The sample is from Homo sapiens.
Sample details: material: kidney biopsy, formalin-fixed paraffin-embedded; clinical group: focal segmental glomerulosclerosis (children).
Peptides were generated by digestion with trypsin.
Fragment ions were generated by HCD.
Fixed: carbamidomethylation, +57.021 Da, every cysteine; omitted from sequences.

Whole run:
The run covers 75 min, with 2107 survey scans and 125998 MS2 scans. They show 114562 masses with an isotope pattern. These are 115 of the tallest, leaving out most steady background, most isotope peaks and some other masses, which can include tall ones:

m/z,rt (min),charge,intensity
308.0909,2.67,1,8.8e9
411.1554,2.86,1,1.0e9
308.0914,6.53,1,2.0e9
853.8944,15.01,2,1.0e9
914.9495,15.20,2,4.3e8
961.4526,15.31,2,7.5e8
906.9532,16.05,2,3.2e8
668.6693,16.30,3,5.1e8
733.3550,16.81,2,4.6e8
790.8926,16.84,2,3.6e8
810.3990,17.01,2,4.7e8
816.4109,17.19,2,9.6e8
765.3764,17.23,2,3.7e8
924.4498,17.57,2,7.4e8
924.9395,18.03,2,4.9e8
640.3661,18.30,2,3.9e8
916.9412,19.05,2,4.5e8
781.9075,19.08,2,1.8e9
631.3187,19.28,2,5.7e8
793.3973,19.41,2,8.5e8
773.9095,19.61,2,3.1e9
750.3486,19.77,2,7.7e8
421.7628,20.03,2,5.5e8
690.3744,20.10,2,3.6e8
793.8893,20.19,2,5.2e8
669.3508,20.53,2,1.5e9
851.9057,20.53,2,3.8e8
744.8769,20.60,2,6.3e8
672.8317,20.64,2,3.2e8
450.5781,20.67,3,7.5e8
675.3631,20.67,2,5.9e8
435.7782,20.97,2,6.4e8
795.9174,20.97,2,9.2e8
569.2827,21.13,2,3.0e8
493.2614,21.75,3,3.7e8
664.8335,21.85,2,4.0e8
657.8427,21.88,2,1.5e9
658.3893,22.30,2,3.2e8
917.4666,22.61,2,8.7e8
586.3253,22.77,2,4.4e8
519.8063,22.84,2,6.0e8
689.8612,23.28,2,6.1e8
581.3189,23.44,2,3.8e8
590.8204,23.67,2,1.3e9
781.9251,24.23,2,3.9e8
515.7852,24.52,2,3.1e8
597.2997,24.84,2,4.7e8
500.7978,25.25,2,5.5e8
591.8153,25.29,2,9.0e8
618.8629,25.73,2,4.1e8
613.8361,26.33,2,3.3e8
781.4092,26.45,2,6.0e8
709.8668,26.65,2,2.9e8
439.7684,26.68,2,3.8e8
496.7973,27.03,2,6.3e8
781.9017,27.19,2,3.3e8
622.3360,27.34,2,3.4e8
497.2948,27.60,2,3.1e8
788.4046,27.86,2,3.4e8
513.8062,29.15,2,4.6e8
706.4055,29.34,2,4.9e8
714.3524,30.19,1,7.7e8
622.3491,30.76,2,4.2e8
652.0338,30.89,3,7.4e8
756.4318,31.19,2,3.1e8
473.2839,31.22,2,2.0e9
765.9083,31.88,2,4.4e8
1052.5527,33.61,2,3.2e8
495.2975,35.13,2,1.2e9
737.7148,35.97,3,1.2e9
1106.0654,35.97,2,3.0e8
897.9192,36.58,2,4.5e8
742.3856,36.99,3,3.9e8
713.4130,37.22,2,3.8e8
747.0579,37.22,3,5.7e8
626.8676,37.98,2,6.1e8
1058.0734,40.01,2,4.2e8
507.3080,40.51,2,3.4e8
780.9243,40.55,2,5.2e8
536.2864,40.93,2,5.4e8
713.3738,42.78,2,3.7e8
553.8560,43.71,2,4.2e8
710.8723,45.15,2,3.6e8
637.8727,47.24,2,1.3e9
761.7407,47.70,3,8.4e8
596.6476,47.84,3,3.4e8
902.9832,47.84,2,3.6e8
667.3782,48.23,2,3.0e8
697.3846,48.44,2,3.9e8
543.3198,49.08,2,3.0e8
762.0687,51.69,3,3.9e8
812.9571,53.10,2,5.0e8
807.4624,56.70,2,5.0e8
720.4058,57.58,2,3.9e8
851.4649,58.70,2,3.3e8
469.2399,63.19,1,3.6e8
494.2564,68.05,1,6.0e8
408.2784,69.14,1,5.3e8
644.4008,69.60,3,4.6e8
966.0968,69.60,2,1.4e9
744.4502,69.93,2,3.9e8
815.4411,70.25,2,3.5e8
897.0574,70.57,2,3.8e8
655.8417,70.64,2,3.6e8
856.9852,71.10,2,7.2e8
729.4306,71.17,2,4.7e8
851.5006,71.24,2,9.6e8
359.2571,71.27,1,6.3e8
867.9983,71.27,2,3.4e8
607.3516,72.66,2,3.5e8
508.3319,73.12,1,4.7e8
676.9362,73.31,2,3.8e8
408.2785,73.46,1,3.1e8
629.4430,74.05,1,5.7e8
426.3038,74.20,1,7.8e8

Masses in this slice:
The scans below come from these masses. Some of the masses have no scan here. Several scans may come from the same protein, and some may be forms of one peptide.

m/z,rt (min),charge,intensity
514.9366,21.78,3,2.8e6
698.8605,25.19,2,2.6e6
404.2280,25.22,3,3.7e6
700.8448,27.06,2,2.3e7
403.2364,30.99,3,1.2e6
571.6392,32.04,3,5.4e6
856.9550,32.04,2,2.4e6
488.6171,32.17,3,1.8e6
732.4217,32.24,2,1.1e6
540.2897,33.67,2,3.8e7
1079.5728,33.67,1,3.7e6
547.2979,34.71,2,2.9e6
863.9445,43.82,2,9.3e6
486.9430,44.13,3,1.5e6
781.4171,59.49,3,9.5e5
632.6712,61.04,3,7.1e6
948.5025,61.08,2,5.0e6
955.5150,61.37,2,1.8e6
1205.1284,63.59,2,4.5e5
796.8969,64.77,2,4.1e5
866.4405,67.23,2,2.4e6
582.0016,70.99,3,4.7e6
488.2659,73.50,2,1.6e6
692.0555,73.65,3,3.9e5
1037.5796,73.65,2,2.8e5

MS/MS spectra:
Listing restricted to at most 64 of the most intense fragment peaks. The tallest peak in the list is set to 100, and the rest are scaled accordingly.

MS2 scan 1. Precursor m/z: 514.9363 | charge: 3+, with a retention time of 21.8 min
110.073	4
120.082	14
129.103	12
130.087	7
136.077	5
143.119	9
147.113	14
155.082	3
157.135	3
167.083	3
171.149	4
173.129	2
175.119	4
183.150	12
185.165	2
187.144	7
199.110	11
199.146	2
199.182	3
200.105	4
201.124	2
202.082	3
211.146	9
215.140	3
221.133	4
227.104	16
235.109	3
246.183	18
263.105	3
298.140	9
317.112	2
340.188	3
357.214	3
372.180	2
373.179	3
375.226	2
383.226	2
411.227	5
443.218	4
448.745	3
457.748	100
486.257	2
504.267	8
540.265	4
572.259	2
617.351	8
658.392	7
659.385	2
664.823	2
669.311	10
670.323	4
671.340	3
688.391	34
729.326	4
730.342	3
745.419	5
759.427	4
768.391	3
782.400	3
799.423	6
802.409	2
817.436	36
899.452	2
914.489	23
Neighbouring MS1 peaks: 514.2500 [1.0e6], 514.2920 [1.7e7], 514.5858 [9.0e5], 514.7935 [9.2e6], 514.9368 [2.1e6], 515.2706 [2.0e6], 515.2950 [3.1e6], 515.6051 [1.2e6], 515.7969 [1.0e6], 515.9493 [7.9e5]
Putative peptide: LTFDSSFSPNTGK[+14.0157]K
Confidence in the match: long shot, 35%
Other contenders: none
Protein: Non-selective voltage-gated ion channel VDAC1 (VDAC1, P21796), if the peptide is right
Peak assignments: y(1) (147.113); y(6) (658.392); y(7) (745.419); y(12)^2 (664.823); b(2) (215.140); y(1)-18 (129.103); y(1)-17 (130.087); a(2) (187.144); F immonium (120.082)

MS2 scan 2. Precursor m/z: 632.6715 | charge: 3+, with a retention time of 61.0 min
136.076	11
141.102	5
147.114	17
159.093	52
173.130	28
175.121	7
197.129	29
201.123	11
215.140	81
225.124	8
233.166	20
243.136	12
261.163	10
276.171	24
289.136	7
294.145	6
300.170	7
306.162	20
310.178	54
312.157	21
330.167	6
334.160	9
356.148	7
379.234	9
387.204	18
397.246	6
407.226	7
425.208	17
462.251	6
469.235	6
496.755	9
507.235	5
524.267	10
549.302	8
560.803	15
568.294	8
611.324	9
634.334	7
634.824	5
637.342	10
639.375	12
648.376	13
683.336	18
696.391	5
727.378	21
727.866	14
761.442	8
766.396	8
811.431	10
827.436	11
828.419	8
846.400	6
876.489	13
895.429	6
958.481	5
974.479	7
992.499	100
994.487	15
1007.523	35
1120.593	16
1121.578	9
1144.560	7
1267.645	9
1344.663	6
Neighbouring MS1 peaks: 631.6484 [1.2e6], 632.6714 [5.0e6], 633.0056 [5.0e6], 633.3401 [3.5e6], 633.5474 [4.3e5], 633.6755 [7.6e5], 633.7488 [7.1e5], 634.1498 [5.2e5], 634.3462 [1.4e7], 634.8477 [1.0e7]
Putative peptide: EISLWFKPEELVDYK
Confidence in the match: near certain, 99%
Other contenders: none
Protein: Nucleoside diphosphate kinase B (NME2, P22392)
Peak assignments: y(1) (147.114); y(2) (310.178); y(3) (425.208); y(4) (524.267); y(6) (766.396); y(7) (895.429); y(8) (992.499); y(8)^2 (496.755); y(9) (1120.593); y(9)^2 (560.803); y(10) (1267.645); y(10)^2 (634.334); y(11)^2 (727.378); y(13)^2 (827.436); b(2) (243.136); b(3) (330.167); y(8)-18 (974.479); b(2)-18 (225.124); b(3)-18 (312.157); b(5)-18 (611.324); a(2) (215.140); int(IS-28) (173.130); int(IS) (201.123); int(FK) (276.171); int(LW) (300.170); int(WF-28) (306.162); int(WF) (334.160); int(PEE) (356.148); int(SLW) (387.204); int(WFK) (462.251); int(PEEL) (469.235); Y immonium (136.076); W immonium (159.093)

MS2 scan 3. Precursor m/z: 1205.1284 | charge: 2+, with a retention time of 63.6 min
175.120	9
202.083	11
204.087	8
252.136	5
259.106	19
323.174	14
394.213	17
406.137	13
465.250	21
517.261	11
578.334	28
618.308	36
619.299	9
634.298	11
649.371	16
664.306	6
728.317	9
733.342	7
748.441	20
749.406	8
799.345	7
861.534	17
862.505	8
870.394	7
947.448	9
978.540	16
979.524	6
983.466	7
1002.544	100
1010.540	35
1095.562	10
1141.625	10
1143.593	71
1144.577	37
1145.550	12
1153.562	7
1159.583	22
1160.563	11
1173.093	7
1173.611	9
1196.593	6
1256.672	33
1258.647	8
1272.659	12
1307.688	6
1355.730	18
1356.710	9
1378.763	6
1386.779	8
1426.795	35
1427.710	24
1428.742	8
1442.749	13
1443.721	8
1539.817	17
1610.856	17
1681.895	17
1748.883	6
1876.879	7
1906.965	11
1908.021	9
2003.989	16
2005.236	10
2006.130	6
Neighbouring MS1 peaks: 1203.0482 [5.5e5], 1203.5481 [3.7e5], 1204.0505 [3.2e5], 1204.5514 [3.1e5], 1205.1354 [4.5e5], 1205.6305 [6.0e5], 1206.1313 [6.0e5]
Putative peptide: NSGM[+15.9949]PPGAAAIAVLPVTLDTPMNR
Confidence in the match: near certain, 99%
Other contenders: none
Protein: Dihydropteridine reductase (QDPR, P09417)
Peak assignments: y(1) (175.120); y(4) (517.261); y(5) (618.308); y(6) (733.342); y(8) (947.448); y(10) (1143.593); y(11) (1256.672); y(12) (1355.730); y(13) (1426.795); y(20)^2 (1002.544); b(2) (202.083); b(3) (259.106); b(4) (406.137); b(8) (728.317); b(9) (799.345); b(10) (870.394); b(11) (983.466); b(13) (1153.562); y(22)-18^2 (1095.562); b(8)-64 (664.306); precursor-17^2 (1196.593); int(PPG) (252.136); int(PPGA) (323.174); int(PPGAA) (394.213); int(PPGAAA) (465.250)

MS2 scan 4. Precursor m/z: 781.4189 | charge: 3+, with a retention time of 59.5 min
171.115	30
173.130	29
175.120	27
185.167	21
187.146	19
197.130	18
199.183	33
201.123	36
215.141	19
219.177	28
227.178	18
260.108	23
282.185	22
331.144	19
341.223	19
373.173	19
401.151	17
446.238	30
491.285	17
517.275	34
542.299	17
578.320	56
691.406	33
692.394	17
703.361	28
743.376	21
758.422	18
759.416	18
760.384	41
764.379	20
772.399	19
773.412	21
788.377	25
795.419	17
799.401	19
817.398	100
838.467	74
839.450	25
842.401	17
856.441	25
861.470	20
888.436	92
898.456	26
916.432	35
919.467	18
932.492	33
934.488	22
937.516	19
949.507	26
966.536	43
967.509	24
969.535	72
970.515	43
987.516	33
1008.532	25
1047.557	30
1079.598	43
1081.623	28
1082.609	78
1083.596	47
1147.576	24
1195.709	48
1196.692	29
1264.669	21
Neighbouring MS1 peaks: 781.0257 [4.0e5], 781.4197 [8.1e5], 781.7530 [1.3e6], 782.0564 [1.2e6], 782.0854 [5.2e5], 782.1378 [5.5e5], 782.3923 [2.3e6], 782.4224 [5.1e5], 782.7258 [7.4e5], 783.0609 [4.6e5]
Putative peptide: LLGEEK[+14.0157]VDAILCVAGGWAGGNAK
Confidence in the match: toss-up, 45%
Other contenders: LLGE[+14.0157]EKVDAILCVAGGWAGGNAK (long shot, 15%); LLGEE[+14.0157]KVDAILCVAGGWAGGNAK (long shot, 15%); LLGEEKVD[+14.0157]AILCVAGGWAGGNAK (long shot, 10%)
The site of the modification is ambiguous.
Protein: Dihydropteridine reductase (QDPR, P09417)
Peak assignments, assuming the first: y(5) (446.238); y(6) (517.275); y(7) (703.361); y(8) (760.384); y(9) (817.398); y(10) (888.436); y(11) (987.516); b(2) (227.178); b(9) (969.535); b(10) (1082.609); b(11) (1195.709); y(2)-17 (201.123); a(2) (199.183); int(CVA) (331.144)

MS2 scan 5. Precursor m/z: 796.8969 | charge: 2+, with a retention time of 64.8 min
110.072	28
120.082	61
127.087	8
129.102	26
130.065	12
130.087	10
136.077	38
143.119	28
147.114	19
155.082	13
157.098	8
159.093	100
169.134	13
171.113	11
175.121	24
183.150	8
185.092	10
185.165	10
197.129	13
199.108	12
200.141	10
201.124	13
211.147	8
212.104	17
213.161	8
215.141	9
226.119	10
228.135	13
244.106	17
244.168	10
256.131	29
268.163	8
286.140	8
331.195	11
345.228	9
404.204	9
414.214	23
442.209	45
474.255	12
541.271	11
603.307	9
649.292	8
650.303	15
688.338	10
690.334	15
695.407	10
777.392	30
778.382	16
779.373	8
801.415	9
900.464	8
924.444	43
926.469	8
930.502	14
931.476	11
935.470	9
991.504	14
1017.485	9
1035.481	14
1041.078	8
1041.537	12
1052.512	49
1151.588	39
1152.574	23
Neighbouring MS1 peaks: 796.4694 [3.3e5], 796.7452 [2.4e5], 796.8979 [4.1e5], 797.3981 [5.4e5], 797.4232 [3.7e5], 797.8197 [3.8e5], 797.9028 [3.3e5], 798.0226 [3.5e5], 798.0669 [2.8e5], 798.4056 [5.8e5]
Putative peptide: [+27.9949]-GLGWVQFSSEEGLR
Confidence in the match: very likely, 85%
Other contenders: none
Protein: SRA stem-loop-interacting RNA-binding protein, mitochondrial (SLIRP, Q9GZT3)
Peak assignments: y(1) (175.121); y(3) (345.228); y(5) (603.307); y(6) (690.334); y(8) (924.444); y(9) (1052.512); y(10) (1151.588); b(2) (199.108); b(3) (256.131); b(4) (442.209); b(5) (541.271); y(9)-17 (1035.481); a(2) (171.113); a(3) (228.135); a(4) (414.214); F immonium (120.082); W immonium (159.093)

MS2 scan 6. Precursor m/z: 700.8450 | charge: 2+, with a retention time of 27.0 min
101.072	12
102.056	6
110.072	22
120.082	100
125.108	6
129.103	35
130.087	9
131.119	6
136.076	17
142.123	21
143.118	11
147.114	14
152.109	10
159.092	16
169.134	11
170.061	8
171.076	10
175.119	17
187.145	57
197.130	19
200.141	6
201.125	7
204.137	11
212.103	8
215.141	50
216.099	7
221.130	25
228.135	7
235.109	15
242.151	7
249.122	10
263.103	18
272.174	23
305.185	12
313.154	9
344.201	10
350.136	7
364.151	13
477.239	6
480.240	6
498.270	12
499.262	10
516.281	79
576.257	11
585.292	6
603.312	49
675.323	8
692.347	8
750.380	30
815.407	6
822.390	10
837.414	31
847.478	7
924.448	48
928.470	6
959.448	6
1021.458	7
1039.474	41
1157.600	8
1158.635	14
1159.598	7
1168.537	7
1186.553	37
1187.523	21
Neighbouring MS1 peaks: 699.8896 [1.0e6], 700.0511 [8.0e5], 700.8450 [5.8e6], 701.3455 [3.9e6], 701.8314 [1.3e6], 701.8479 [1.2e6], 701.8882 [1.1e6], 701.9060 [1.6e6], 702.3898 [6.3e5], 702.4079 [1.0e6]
Putative peptide: LTFDSSFSPNTGK
Confidence in the match: near certain, 99%
Other contenders: none
Protein: Non-selective voltage-gated ion channel VDAC1 (VDAC1, P21796)
Peak assignments: y(1) (147.114); y(2) (204.137); y(3) (305.185); y(5) (516.281); y(6) (603.312); y(7) (750.380); y(8) (837.414); y(9) (924.448); y(10) (1039.474); y(11) (1186.553); b(2) (215.141); b(4) (477.239); y(1)-18 (129.103); y(1)-17 (130.087); y(5)-18 (498.270); y(5)-17 (499.262); y(10)-18 (1021.458); y(11)-18 (1168.537); b(2)-18 (197.130); b(3)-18 (344.201); a(2) (187.145); int(PN) (212.103); int(NT) (216.099); int(SF) (235.109); int(FD) (263.103); int(PNT) (313.154); int(FDS) (350.136); int(TFD) (364.151); F immonium (120.082)

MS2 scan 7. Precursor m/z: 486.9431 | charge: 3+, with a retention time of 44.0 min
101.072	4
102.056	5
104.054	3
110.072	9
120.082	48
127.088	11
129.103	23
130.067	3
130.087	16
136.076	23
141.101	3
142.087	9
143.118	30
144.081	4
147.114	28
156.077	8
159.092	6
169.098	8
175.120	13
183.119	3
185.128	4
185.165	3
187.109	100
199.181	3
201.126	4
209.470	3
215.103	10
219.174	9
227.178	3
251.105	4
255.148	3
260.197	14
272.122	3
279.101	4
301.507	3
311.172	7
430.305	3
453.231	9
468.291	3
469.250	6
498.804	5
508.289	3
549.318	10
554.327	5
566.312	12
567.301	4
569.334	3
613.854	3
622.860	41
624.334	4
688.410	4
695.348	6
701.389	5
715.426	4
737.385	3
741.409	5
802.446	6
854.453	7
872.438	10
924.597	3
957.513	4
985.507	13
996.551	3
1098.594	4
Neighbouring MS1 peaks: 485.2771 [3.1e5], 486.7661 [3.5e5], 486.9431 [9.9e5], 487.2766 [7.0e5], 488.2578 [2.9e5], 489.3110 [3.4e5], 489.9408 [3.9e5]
Putative peptide: DVFTK[+14.0157]GYGFGLIK
Confidence in the match: likely, 80%
Other contenders: none
Protein: Non-selective voltage-gated ion channel VDAC1 (VDAC1, P21796), if the peptide is right
Peak assignments: y(1) (147.114); y(2) (260.197); y(4) (430.305); y(9)^2 (498.804); y(10)^2 (549.318); y(11)^2 (622.860); b(2) (215.103); y(1)-18 (129.103); y(1)-17 (130.087); y(11)-18^2 (613.854); a(2) (187.109); int(LI-28) (199.181); int(LI) (227.178); F immonium (120.082); Y immonium (136.076)

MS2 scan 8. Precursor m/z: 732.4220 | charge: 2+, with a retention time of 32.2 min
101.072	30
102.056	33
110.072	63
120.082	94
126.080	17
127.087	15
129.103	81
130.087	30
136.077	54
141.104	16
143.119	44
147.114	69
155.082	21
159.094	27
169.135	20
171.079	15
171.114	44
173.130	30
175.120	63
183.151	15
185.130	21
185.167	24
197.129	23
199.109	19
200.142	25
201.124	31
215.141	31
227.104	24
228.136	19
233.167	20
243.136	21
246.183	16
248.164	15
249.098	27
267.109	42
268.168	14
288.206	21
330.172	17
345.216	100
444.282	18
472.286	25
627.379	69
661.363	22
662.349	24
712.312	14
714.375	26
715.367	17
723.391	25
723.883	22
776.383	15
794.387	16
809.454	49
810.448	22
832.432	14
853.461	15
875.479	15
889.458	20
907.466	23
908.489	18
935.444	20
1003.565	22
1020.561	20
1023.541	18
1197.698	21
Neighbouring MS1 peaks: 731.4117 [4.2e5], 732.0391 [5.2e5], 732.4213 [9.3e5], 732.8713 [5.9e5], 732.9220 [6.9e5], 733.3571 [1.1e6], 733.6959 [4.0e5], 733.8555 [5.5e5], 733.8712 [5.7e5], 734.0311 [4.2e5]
Putative peptide: EHGGSIVNIIVPTK
Confidence in the match: near certain, 99%
Other contenders: none
Protein: Peroxisomal trans-2-enoyl-CoA reductase (PECR, Q9BY49)
Peak assignments: y(1) (147.114); y(2) (248.164); y(3) (345.216); y(4) (444.282); y(12) (1197.698); b(2) (267.109); b(8) (794.387); b(9) (907.466); b(10) (1020.561); y(1)-18 (129.103); y(1)-17 (130.087); b(2)-18 (249.098); b(8)-18 (776.383); b(9)-18 (889.458); a(1) (102.056); H immonium (110.072)

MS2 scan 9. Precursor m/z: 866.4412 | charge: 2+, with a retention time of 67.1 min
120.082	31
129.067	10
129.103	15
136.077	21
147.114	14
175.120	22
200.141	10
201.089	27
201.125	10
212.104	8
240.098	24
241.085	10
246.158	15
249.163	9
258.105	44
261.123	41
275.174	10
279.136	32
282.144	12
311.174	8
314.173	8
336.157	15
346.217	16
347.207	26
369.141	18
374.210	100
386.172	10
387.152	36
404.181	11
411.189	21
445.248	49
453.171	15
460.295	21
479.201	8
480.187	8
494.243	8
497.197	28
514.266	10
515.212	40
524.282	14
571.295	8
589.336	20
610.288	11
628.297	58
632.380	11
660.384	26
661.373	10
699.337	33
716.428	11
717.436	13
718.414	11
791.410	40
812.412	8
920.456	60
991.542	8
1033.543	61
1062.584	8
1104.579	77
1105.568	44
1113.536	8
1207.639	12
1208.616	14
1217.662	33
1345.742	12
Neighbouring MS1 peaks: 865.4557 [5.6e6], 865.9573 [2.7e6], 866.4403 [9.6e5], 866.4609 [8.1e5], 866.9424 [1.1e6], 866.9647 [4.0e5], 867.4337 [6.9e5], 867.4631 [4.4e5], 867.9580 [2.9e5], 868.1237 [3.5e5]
Putative peptide: [+27.9949]-TQEQLALEMAELTAR
Confidence in the match: very likely, 85%
Other contenders: none
Protein: Moesin (MSN, P26038)
Peak assignments: y(1) (175.120); y(2) (246.158); y(3) (347.207); y(4) (460.295); y(5) (589.336); y(7) (791.410); y(8) (920.456); y(9) (1033.543); y(10) (1104.579); y(11) (1217.662); y(12) (1345.742); b(2) (258.105); b(3) (387.152); b(4) (515.212); b(5) (628.297); b(6) (699.337); b(7) (812.412); b(2)-18 (240.098); b(2)-17 (241.085); b(3)-18 (369.141); b(4)-18 (497.197); b(5)-18 (610.288); int(AE) (201.089); int(ALE) (314.173); int(QEQ) (386.172)

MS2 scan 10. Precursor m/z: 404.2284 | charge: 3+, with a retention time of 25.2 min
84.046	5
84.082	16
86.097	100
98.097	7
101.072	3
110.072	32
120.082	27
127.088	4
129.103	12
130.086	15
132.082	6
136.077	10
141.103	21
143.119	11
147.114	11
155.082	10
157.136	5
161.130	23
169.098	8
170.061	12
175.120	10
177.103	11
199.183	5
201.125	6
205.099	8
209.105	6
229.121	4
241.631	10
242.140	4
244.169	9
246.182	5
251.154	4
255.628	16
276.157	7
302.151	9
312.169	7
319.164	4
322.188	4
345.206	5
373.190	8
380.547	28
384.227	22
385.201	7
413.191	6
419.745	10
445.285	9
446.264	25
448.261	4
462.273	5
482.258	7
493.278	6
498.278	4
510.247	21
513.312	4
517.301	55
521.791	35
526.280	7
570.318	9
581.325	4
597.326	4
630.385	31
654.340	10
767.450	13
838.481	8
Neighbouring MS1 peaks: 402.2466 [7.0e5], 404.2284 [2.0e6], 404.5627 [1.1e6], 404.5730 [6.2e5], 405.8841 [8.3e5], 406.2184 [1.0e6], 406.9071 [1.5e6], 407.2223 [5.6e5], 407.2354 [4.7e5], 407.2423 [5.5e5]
Putative peptide: SERAFGVAFVK
Confidence in the match: very likely, 90%
Other contenders: none
Protein: Dedicator of cytokinesis protein 5 (DOCK5, Q9H7D0)
Peak assignments: y(1) (147.114); y(2) (246.182); y(7) (767.450); y(7)^2 (384.227); y(8) (838.481); y(8)^2 (419.745); b(3) (373.190); y(1)-18 (129.103); y(1)-17 (130.086); E-18 immonium (84.046); K-17 immonium (84.082); F immonium (120.082)

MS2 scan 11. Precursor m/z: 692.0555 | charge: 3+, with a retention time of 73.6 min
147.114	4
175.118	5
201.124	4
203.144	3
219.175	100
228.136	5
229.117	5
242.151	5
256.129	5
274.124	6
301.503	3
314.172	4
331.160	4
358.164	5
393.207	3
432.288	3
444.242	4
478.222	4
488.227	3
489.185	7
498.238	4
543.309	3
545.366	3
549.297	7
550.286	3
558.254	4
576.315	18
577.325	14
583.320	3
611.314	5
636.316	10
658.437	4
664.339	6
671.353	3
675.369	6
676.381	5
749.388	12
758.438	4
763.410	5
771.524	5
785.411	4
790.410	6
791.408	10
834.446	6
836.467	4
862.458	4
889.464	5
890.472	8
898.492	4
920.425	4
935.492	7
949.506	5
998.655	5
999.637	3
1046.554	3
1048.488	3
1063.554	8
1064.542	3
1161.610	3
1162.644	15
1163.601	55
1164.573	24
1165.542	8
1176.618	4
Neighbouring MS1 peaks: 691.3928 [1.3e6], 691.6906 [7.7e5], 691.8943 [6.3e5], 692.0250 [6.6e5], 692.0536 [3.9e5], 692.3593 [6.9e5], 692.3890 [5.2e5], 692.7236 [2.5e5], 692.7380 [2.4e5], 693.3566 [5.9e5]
Putative peptide: [+27.9949]-SSKLVQNIIQTAVDQFVR
Confidence in the match: long shot, 35%
Other contenders: none
Protein: A-kinase anchor protein 12 (AKAP12, Q02952), if the peptide is right
Peak assignments: y(1) (175.118); y(5) (664.339); y(6) (763.410); y(7) (834.446); y(8) (935.492); y(9) (1063.554); y(10) (1176.618); b(3) (331.160); b(4) (444.242); b(5) (543.309); b(7) (785.411); b(7)^2 (393.207); b(8) (898.492)

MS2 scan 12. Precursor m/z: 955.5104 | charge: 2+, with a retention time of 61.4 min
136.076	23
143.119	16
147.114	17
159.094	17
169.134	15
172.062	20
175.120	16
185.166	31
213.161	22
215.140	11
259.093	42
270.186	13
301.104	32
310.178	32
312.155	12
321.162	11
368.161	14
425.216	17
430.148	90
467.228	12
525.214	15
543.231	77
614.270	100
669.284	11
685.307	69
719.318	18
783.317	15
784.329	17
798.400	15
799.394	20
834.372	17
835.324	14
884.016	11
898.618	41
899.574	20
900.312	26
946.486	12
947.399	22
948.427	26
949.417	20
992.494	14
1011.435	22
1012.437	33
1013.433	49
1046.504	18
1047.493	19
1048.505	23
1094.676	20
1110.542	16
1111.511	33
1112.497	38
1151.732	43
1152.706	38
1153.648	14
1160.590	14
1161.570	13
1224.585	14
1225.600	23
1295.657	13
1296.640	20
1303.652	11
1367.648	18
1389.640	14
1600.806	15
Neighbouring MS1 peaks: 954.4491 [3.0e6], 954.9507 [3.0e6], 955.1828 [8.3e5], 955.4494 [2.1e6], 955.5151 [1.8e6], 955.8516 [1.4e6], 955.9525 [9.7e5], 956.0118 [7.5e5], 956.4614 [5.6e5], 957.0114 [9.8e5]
Putative peptide: none found

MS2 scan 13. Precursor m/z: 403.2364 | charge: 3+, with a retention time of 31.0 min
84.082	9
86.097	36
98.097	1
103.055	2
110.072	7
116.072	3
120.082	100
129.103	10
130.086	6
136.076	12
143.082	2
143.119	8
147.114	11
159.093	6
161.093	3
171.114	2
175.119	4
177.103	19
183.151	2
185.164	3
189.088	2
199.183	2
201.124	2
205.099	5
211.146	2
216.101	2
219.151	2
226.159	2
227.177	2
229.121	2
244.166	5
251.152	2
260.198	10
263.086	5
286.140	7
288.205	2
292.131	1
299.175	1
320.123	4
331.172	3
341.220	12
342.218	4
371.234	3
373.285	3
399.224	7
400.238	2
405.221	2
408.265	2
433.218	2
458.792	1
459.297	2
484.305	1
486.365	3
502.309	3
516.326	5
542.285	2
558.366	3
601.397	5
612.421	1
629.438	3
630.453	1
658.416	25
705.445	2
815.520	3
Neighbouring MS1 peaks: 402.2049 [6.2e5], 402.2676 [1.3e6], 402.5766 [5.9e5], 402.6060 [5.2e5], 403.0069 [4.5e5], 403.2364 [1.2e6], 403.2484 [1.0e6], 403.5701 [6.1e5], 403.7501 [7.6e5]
Putative peptide: GFSTWLK[+14.0157]LNK
Confidence in the match: toss-up, 40%
Other contenders: none
Protein: Moesin (MSN, P26038), if the peptide is right
Peak assignments: y(1) (147.114); y(5) (629.438); y(6) (815.520); y(6)^2 (408.265); y(7)^2 (458.792); y(8)^2 (502.309); b(2) (205.099); b(3) (292.131); y(1)-18 (129.103); y(1)-17 (130.086); y(5)-17 (612.421); a(2) (177.103); int(ST-28) (161.093); int(ST) (189.088); K-17 immonium (84.082); L/I immonium (86.097); F immonium (120.082); W immonium (159.093)

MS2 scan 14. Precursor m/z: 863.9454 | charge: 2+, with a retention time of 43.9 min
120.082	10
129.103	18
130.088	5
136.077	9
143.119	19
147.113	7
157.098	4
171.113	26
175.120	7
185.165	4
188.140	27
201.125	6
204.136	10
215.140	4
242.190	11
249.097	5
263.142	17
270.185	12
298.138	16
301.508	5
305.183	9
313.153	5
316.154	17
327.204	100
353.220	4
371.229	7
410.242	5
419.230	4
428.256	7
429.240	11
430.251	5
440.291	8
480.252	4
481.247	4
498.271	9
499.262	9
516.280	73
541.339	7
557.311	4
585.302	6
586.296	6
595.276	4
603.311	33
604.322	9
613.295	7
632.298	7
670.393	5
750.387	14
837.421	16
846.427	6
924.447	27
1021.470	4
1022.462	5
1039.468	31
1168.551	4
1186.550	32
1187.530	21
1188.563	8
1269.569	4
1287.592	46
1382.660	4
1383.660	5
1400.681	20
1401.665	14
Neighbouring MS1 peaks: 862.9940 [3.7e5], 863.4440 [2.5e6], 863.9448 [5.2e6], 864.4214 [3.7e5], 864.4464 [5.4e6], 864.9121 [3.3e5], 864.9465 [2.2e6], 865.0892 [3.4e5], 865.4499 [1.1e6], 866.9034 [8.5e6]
Relative to scan 6, the neutral mass is about 326.20 Da heavier. The peaks in common include scan 6's y(3), y(5), y(6), y(7), y(8), y(9), y(10) and y(11). Moved by the same mass: scan 6's b(2) to 541.339 (b(5) here).
Putative peptide: GLK[+27.9949]LTFDSSFSPNTGK
Confidence in the match: very likely, 90%
Other contenders: none
Protein: Non-selective voltage-gated ion channel VDAC1 (VDAC1, P21796)
Peak assignments: y(1) (147.113); y(2) (204.136); y(3) (305.183); y(4) (419.230); y(5) (516.280); y(6) (603.311); y(7) (750.387); y(8) (837.421); y(9) (924.447); y(10) (1039.468); y(11) (1186.550); y(12) (1287.592); y(13) (1400.681); b(2) (171.113); b(3) (327.204); b(4) (440.291); b(5) (541.339); y(1)-18 (129.103); y(1)-17 (130.088); y(5)-18 (498.271); y(5)-17 (499.262); y(6)-18 (585.302); y(6)-17 (586.296); y(10)-18 (1021.470); y(10)-17 (1022.462); y(11)-18 (1168.551); y(12)-18 (1269.569); y(13)-18 (1382.660); y(13)-17 (1383.660); b(6)-18 (670.393); b(9)-18^2 (480.252); a(2) (143.119); int(LT) (215.140); int(PNT) (313.153); int(K[+27.9949]LT-18) (353.220); int(K[+27.9949]LT) (371.229); F immonium (120.082)

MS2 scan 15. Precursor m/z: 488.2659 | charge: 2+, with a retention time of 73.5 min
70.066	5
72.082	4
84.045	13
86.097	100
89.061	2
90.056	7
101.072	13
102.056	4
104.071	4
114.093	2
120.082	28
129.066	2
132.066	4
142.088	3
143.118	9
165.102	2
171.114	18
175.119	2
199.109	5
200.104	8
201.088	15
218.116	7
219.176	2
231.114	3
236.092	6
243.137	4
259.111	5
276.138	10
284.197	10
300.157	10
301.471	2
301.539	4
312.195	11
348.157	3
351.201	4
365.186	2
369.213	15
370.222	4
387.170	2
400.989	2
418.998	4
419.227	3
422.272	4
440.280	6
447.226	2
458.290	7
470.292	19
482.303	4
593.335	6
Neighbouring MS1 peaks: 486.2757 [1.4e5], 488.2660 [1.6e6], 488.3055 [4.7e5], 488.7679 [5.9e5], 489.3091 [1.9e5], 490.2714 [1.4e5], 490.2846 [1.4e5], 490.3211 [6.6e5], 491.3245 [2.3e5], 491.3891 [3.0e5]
Putative peptide: [+27.9949]-LGLGLEFQA
Confidence in the match: very likely, 85%
Other contenders: none
Protein: Non-selective voltage-gated ion channel VDAC1 (VDAC1, P21796)
Peak assignments: y(1) (90.056); y(2) (218.116); y(3) (365.186); b(1) (142.088); b(2) (199.109); b(3) (312.195); b(5) (482.303); y(2)-18 (200.104); y(2)-17 (201.088); y(3)-17 (348.157); b(6)-18 (593.335); a(1) (114.093); a(2) (171.114); a(3) (284.197); int(LE) (243.137); int(FQ) (276.138); int(GLE) (300.157); int(GLEF) (447.226); E-18 immonium (84.045); L/I immonium (86.097); Q immonium (101.072); E immonium (102.056); F immonium (120.082)

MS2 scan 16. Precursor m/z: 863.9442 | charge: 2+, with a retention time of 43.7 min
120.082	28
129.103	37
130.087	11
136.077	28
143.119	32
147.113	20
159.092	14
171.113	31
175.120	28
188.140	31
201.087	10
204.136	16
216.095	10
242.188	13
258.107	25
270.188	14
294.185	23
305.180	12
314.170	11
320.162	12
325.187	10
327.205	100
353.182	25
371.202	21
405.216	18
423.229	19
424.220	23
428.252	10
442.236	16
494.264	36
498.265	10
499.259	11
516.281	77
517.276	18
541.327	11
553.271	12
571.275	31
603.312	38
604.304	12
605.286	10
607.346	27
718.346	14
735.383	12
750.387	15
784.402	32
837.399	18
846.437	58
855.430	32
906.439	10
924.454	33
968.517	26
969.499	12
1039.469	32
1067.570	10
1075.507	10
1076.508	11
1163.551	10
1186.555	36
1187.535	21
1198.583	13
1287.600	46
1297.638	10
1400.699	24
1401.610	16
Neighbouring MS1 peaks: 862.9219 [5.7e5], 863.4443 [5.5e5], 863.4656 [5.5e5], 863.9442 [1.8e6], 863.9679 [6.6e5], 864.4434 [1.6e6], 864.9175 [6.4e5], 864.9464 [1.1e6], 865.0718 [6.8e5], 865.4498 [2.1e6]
The same precursor as scan 14 and at about the same time. The peaks in common include scan 14's y(3), y(5), y(6), y(7), y(9), y(10), y(11) and y(12).
Putative peptide: GLK[+27.9949]LTFDSSFSPNTGK
Confidence in the match: very likely, 90%
Other contenders: none
Protein: Non-selective voltage-gated ion channel VDAC1 (VDAC1, P21796)
Peak assignments: y(1) (147.113); y(2) (204.136); y(3) (305.180); y(5) (516.281); y(6) (603.312); y(7) (750.387); y(8) (837.399); y(9) (924.454); y(10) (1039.469); y(11) (1186.555); y(12) (1287.600); b(2) (171.113); b(3) (327.205); b(5) (541.327); y(1)-18 (129.103); y(1)-17 (130.087); y(5)-18 (498.265); y(5)-17 (499.259); y(9)-18 (906.439); a(2) (143.119); precursor-17^2 (855.430); F immonium (120.082)

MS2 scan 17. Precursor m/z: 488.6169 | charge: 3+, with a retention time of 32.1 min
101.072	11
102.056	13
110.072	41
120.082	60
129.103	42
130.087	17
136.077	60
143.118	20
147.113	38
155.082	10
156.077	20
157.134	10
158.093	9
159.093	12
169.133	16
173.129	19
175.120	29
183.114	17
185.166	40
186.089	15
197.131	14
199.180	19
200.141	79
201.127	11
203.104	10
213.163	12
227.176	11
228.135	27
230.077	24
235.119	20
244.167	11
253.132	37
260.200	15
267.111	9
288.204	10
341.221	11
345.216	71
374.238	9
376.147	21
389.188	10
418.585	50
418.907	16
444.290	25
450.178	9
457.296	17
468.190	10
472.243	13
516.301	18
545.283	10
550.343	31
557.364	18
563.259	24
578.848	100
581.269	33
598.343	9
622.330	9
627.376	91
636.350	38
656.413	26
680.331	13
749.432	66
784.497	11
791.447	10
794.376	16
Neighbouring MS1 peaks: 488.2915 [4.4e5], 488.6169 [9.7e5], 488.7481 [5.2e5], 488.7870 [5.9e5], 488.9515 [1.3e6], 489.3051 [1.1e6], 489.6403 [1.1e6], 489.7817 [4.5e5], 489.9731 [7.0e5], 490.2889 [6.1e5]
The same neutral mass as scan 8, in a different charge state and at about the same time. Recurring here: scan 8's b(2), b(8), y(1), y(3) and y(4).
Putative peptide: EHGGSIVNIIVPTK
Confidence in the match: near certain, 99%
Other contenders: none
Protein: Peroxisomal trans-2-enoyl-CoA reductase (PECR, Q9BY49)
Peak assignments: y(1) (147.113); y(3) (345.216); y(4) (444.290); y(5) (557.364); y(7) (784.497); b(2) (267.111); b(5) (468.190); b(6) (581.269); b(7) (680.331); b(8) (794.376); y(1)-18 (129.103); y(1)-17 (130.087); b(5)-18 (450.178); b(6)-18 (563.259); a(1) (102.056); int(NII) (341.221); H immonium (110.072)

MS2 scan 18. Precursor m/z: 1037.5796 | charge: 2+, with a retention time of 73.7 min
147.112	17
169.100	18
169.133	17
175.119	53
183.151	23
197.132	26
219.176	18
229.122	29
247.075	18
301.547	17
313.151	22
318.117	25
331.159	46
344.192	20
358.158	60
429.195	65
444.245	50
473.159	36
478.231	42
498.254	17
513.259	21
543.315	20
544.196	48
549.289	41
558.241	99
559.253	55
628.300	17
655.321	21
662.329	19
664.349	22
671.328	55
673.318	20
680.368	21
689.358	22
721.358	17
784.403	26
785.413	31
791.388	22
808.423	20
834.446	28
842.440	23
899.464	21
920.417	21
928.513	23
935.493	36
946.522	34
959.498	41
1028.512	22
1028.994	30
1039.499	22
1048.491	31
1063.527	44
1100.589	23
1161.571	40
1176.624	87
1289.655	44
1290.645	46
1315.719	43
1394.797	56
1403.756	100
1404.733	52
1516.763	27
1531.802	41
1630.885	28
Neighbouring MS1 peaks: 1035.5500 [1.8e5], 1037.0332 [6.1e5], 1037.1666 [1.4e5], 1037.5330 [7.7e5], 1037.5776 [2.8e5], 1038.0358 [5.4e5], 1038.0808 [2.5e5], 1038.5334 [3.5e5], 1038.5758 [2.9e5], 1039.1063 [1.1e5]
Putative peptide: SSK[+27.9949]LVQNIIQTAVDQFVR
Confidence in the match: likely, 80%
Other contenders: [+27.9949]-SSKLVQNIIQTAVDQFVR (long shot, 10%)
The site of the modification is ambiguous.
Protein: A-kinase anchor protein 12 (AKAP12, Q02952)
Peak assignments, assuming the first: y(1) (175.119); y(5) (664.349); y(7) (834.446); y(8) (935.493); y(10) (1176.624); y(12) (1403.756); y(13) (1531.802); y(14) (1630.885); b(3) (331.159); b(4) (444.245); b(5) (543.315); b(7) (785.413); b(3)-18 (313.151)

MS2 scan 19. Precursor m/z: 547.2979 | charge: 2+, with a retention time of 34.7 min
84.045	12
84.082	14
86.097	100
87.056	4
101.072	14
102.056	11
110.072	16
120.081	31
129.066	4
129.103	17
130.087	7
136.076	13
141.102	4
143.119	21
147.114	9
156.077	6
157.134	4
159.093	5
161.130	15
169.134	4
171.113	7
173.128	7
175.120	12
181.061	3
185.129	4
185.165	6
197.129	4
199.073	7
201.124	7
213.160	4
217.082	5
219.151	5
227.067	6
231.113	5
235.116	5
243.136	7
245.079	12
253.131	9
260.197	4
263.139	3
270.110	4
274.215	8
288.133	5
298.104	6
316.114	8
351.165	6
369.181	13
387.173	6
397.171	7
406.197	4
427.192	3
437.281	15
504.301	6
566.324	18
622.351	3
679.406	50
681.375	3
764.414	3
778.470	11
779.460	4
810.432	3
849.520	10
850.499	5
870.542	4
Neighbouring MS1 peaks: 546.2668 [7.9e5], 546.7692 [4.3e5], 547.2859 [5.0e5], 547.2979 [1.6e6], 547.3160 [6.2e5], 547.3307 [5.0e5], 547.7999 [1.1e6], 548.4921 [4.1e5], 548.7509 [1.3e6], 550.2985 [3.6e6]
Putative peptide: EDAVLEYLK[+14.0157]
Confidence in the match: toss-up, 45%
Other contenders: EDAVLE[+14.0157]YLK (long shot, 15%)
The site of the modification is ambiguous.
Protein: Moesin (MSN, P26038), if the peptide is right
Peak assignments, assuming the first: y(1) (161.130); y(2) (274.215); y(3) (437.281); y(4) (566.324); y(5) (679.406); y(6) (778.470); y(7) (849.520); b(2) (245.079); b(3) (316.114); y(1)-18 (143.119); b(2)-18 (227.067); b(3)-18 (298.104); b(4)-18 (397.171); a(1) (102.056); a(2) (217.082); int(AV) (171.113); int(VL-28) (185.165); int(VL) (213.160); int(LE) (243.136); E-18 immonium (84.045); L/I immonium (86.097); Y immonium (136.076)

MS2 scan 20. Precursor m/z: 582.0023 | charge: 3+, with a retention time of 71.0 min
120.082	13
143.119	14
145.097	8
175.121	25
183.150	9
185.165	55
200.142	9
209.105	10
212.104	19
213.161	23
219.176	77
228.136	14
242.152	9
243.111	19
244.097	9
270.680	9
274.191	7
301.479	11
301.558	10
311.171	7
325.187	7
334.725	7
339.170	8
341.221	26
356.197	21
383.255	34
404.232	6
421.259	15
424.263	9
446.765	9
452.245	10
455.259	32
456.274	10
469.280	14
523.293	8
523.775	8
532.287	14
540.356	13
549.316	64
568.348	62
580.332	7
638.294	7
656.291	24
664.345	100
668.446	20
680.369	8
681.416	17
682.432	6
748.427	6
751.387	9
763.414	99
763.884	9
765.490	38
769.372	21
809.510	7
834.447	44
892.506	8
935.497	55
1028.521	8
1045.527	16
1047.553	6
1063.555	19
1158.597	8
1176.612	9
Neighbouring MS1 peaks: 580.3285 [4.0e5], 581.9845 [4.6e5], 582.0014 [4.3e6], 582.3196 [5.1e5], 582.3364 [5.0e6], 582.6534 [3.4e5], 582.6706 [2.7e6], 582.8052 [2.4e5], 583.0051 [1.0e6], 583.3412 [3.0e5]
Putative peptide: LVQNIIQTAVDQFVR
Confidence in the match: near certain, 99%
Other contenders: none
Protein: A-kinase anchor protein 12 (AKAP12, Q02952)
Peak assignments: y(1) (175.121); y(2) (274.191); y(3) (421.259); y(4) (549.316); y(5) (664.345); y(6) (763.414); y(7) (834.447); y(8) (935.497); y(9) (1063.555); y(9)^2 (532.287); b(2) (213.161); b(3) (341.221); b(4) (455.259); b(5) (568.348); y(3)-17 (404.232); y(9)-17^2 (523.775); a(2) (185.165); a(5) (540.356); int(VQ-28) (200.142); int(VQ) (228.136); int(IQ) (242.152); int(QN) (243.111); int(QNI) (356.197); int(QNII) (469.280); F immonium (120.082)

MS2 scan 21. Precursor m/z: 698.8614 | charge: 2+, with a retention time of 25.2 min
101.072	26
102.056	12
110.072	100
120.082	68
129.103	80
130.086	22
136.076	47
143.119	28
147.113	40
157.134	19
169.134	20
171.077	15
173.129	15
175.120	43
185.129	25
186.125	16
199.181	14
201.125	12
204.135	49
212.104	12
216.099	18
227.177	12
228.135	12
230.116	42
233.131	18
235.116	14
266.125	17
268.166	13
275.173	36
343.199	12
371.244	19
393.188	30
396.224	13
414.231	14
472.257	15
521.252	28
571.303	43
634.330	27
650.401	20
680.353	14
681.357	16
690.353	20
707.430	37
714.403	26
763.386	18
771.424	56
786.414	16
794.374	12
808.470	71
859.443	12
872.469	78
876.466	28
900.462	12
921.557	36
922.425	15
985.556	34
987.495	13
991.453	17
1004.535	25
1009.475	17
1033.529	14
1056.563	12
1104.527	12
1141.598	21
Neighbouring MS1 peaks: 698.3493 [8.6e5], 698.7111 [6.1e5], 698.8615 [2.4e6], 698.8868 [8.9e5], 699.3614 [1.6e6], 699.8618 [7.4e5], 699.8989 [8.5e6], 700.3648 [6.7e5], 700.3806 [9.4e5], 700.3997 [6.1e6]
Putative peptide: [+27.9949]-GAVHQLCQSLAGK
Confidence in the match: toss-up, 40%
Other contenders: none
Protein: Dihydropteridine reductase (QDPR, P09417), if the peptide is right
Peak assignments: y(1) (147.113); y(2) (204.135); y(3) (275.173); y(7) (763.386); y(8) (876.466); y(9) (1004.535); y(10) (1141.598); y(10)^2 (571.303); b(4) (393.188); b(5) (521.252); b(6) (634.330); b(7) (794.374); b(8) (922.425); b(9) (1009.475); y(1)-18 (129.103); y(1)-17 (130.086); y(2)-18 (186.125); y(8)-17 (859.443); y(9)-17 (987.495); b(9)-18 (991.453); b(10)-18 (1104.527); a(3) (228.135); precursor-17^2 (690.353); Q immonium (101.072); H immonium (110.072)

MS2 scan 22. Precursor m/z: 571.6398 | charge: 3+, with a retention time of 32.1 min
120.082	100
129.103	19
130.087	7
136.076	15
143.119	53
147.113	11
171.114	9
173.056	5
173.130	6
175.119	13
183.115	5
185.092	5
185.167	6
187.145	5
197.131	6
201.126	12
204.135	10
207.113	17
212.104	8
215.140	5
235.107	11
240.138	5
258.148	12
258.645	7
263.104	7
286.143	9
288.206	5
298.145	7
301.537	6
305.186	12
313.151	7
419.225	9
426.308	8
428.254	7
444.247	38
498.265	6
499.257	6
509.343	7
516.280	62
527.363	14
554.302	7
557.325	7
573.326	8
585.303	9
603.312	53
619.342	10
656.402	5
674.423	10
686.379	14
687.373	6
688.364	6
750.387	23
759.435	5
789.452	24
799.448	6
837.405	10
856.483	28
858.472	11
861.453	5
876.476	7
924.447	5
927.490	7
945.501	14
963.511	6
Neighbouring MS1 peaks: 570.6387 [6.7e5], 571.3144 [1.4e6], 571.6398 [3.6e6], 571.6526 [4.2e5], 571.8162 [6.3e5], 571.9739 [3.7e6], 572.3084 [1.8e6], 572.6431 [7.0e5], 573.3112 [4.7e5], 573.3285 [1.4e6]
Against scan 16, the neutral mass is about 13.98 Da lighter. Shared peaks include scan 16's y(1), y(2), y(3), y(5), y(6), y(7), y(8) and y(9). Shifted by that mass: that scan's b(5) to 527.363.
Putative peptide: GLK[+14.0157]LTFDSSFSPNTGK
Confidence in the match: very likely, 85%
Other contenders: none
Protein: Non-selective voltage-gated ion channel VDAC1 (VDAC1, P21796)
Peak assignments: y(1) (147.113); y(2) (204.135); y(3) (305.186); y(4) (419.225); y(5) (516.280); y(5)^2 (258.645); y(6) (603.312); y(7) (750.387); y(8) (837.405); y(9) (924.447); b(2) (171.114); b(4) (426.308); b(5) (527.363); b(6) (674.423); b(7) (789.452); b(8) (876.476); b(9) (963.511); y(1)-18 (129.103); y(1)-17 (130.087); y(5)-18 (498.265); y(5)-17 (499.257); y(6)-18 (585.303); b(5)-18 (509.343); b(6)-18 (656.402); b(8)-18 (858.472); b(9)-18 (945.501); a(2) (143.119); int(SP) (185.092); int(LT-28) (187.145); int(LT-18) (197.131); int(SF-28) (207.113); int(PN) (212.104); int(LT) (215.140); int(SF) (235.107); int(FD) (263.104); int(PNT) (313.151); F immonium (120.082)

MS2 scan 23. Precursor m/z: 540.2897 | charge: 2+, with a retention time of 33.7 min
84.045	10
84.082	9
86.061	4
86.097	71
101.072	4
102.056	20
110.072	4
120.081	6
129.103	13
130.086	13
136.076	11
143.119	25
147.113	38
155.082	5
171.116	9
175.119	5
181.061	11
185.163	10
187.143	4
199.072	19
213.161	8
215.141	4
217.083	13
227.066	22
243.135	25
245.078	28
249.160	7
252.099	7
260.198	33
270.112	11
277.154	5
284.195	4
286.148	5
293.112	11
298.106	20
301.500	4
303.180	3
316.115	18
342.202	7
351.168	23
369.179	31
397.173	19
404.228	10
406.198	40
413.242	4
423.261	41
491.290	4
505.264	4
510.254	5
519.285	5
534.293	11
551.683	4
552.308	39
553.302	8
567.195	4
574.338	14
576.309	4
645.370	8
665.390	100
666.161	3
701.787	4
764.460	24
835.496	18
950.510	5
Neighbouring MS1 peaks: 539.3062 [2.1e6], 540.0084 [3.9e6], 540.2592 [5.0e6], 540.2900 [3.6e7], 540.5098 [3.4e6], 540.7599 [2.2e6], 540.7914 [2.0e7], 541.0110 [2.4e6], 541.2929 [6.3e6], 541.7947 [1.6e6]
Putative peptide: EDAVLEYLK
Confidence in the match: near certain, 99%
Other contenders: none
Protein: Moesin (MSN, P26038)
Peak assignments: y(1) (147.113); y(2) (260.198); y(3) (423.261); y(4) (552.308); y(5) (665.390); y(6) (764.460); y(7) (835.496); b(2) (245.078); b(3) (316.115); y(1)-18 (129.103); y(1)-17 (130.086); y(4)-18 (534.293); b(2)-18 (227.066); b(3)-18 (298.106); b(4)-18 (397.173); b(5)-18 (510.254); a(1) (102.056); a(2) (217.083); int(AV-28) (143.119); int(AV) (171.116); int(VL) (213.161); int(LE-28) (215.141); int(LE) (243.135); int(YL-28) (249.160); int(YL) (277.154); int(EY) (293.112); int(VLE) (342.202); int(LEY) (406.198); int(AVLE) (413.242); int(VLEY) (505.264); int(LEYL) (519.285); E-18 immonium (84.045); K-17 immonium (84.082); L/I immonium (86.097); Y immonium (136.076)

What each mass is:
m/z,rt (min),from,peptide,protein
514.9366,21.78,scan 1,LTFDSSFSPNTGK[+14.0157]K (only a guess),"VDAC1, if the peptide is right"
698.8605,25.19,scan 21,[+27.9949]-GAVHQLCQSLAGK (only a guess),"QDPR, if the peptide is right"
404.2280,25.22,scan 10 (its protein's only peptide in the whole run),SERAFGVAFVK,DOCK5 (rests on one peptide)
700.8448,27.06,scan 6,LTFDSSFSPNTGK,VDAC1
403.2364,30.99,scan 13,GFSTWLK[+14.0157]LNK (only a guess),"MSN, if the peptide is right"
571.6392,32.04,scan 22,GLK[+14.0157]LTFDSSFSPNTGK,VDAC1
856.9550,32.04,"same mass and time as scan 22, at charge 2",GLK[+14.0157]LTFDSSFSPNTGK,VDAC1
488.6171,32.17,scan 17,EHGGSIVNIIVPTK,PECR
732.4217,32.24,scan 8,EHGGSIVNIIVPTK,PECR
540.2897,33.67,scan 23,EDAVLEYLK,MSN
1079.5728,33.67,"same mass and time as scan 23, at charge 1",EDAVLEYLK,MSN
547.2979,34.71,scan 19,EDAVLEYLK[+14.0157] (only a guess),"MSN, if the peptide is right"
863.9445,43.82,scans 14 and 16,GLK[+27.9949]LTFDSSFSPNTGK,VDAC1
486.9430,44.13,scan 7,DVFTK[+14.0157]GYGFGLIK (uncertain),"VDAC1, if the peptide is right"
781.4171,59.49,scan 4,LLGEEK[+14.0157]VDAILCVAGGWAGGNAK (site uncertain),QDPR
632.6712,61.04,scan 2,EISLWFKPEELVDYK,NME2
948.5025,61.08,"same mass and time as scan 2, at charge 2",EISLWFKPEELVDYK,NME2
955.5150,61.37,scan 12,unknown,-
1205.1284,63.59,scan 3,NSGM[+15.9949]PPGAAAIAVLPVTLDTPMNR,QDPR
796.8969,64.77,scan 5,[+27.9949]-GLGWVQFSSEEGLR,SLIRP
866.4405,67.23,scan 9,[+27.9949]-TQEQLALEMAELTAR,MSN
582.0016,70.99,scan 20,LVQNIIQTAVDQFVR,AKAP12
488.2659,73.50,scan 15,[+27.9949]-LGLGLEFQA,VDAC1
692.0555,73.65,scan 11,[+27.9949]-SSKLVQNIIQTAVDQFVR (only a guess),"AKAP12, if the peptide is right"
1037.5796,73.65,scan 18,SSK[+27.9949]LVQNIIQTAVDQFVR (site uncertain),AKAP12

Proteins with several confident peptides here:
- Scans 3 and 4: 2 peptides of Dihydropteridine reductase (QDPR, P09417). These scans cover residues 74-96 and 168-191 of its 244 residues. Scan 21 may belong here too.
- Scans 6, 14, 15, 16 and 22: 3 peptides of Non-selective voltage-gated ion channel VDAC1 (VDAC1, P21796). These scans cover residues 94-109 and 275-283 of its 283 residues. Scans 1 and 7 may belong here too.
- Scans 9 and 23: 2 peptides of Moesin (MSN, P26038). These scans cover residues 185-193 and 413-427 of its 577 residues. Scans 13 and 19 may belong here too.
- Scans 18 and 20: 2 peptides of A-kinase anchor protein 12 (AKAP12, Q02952). These scans cover residues 1546-1563 of its 1782 residues. Scan 11 may belong here too.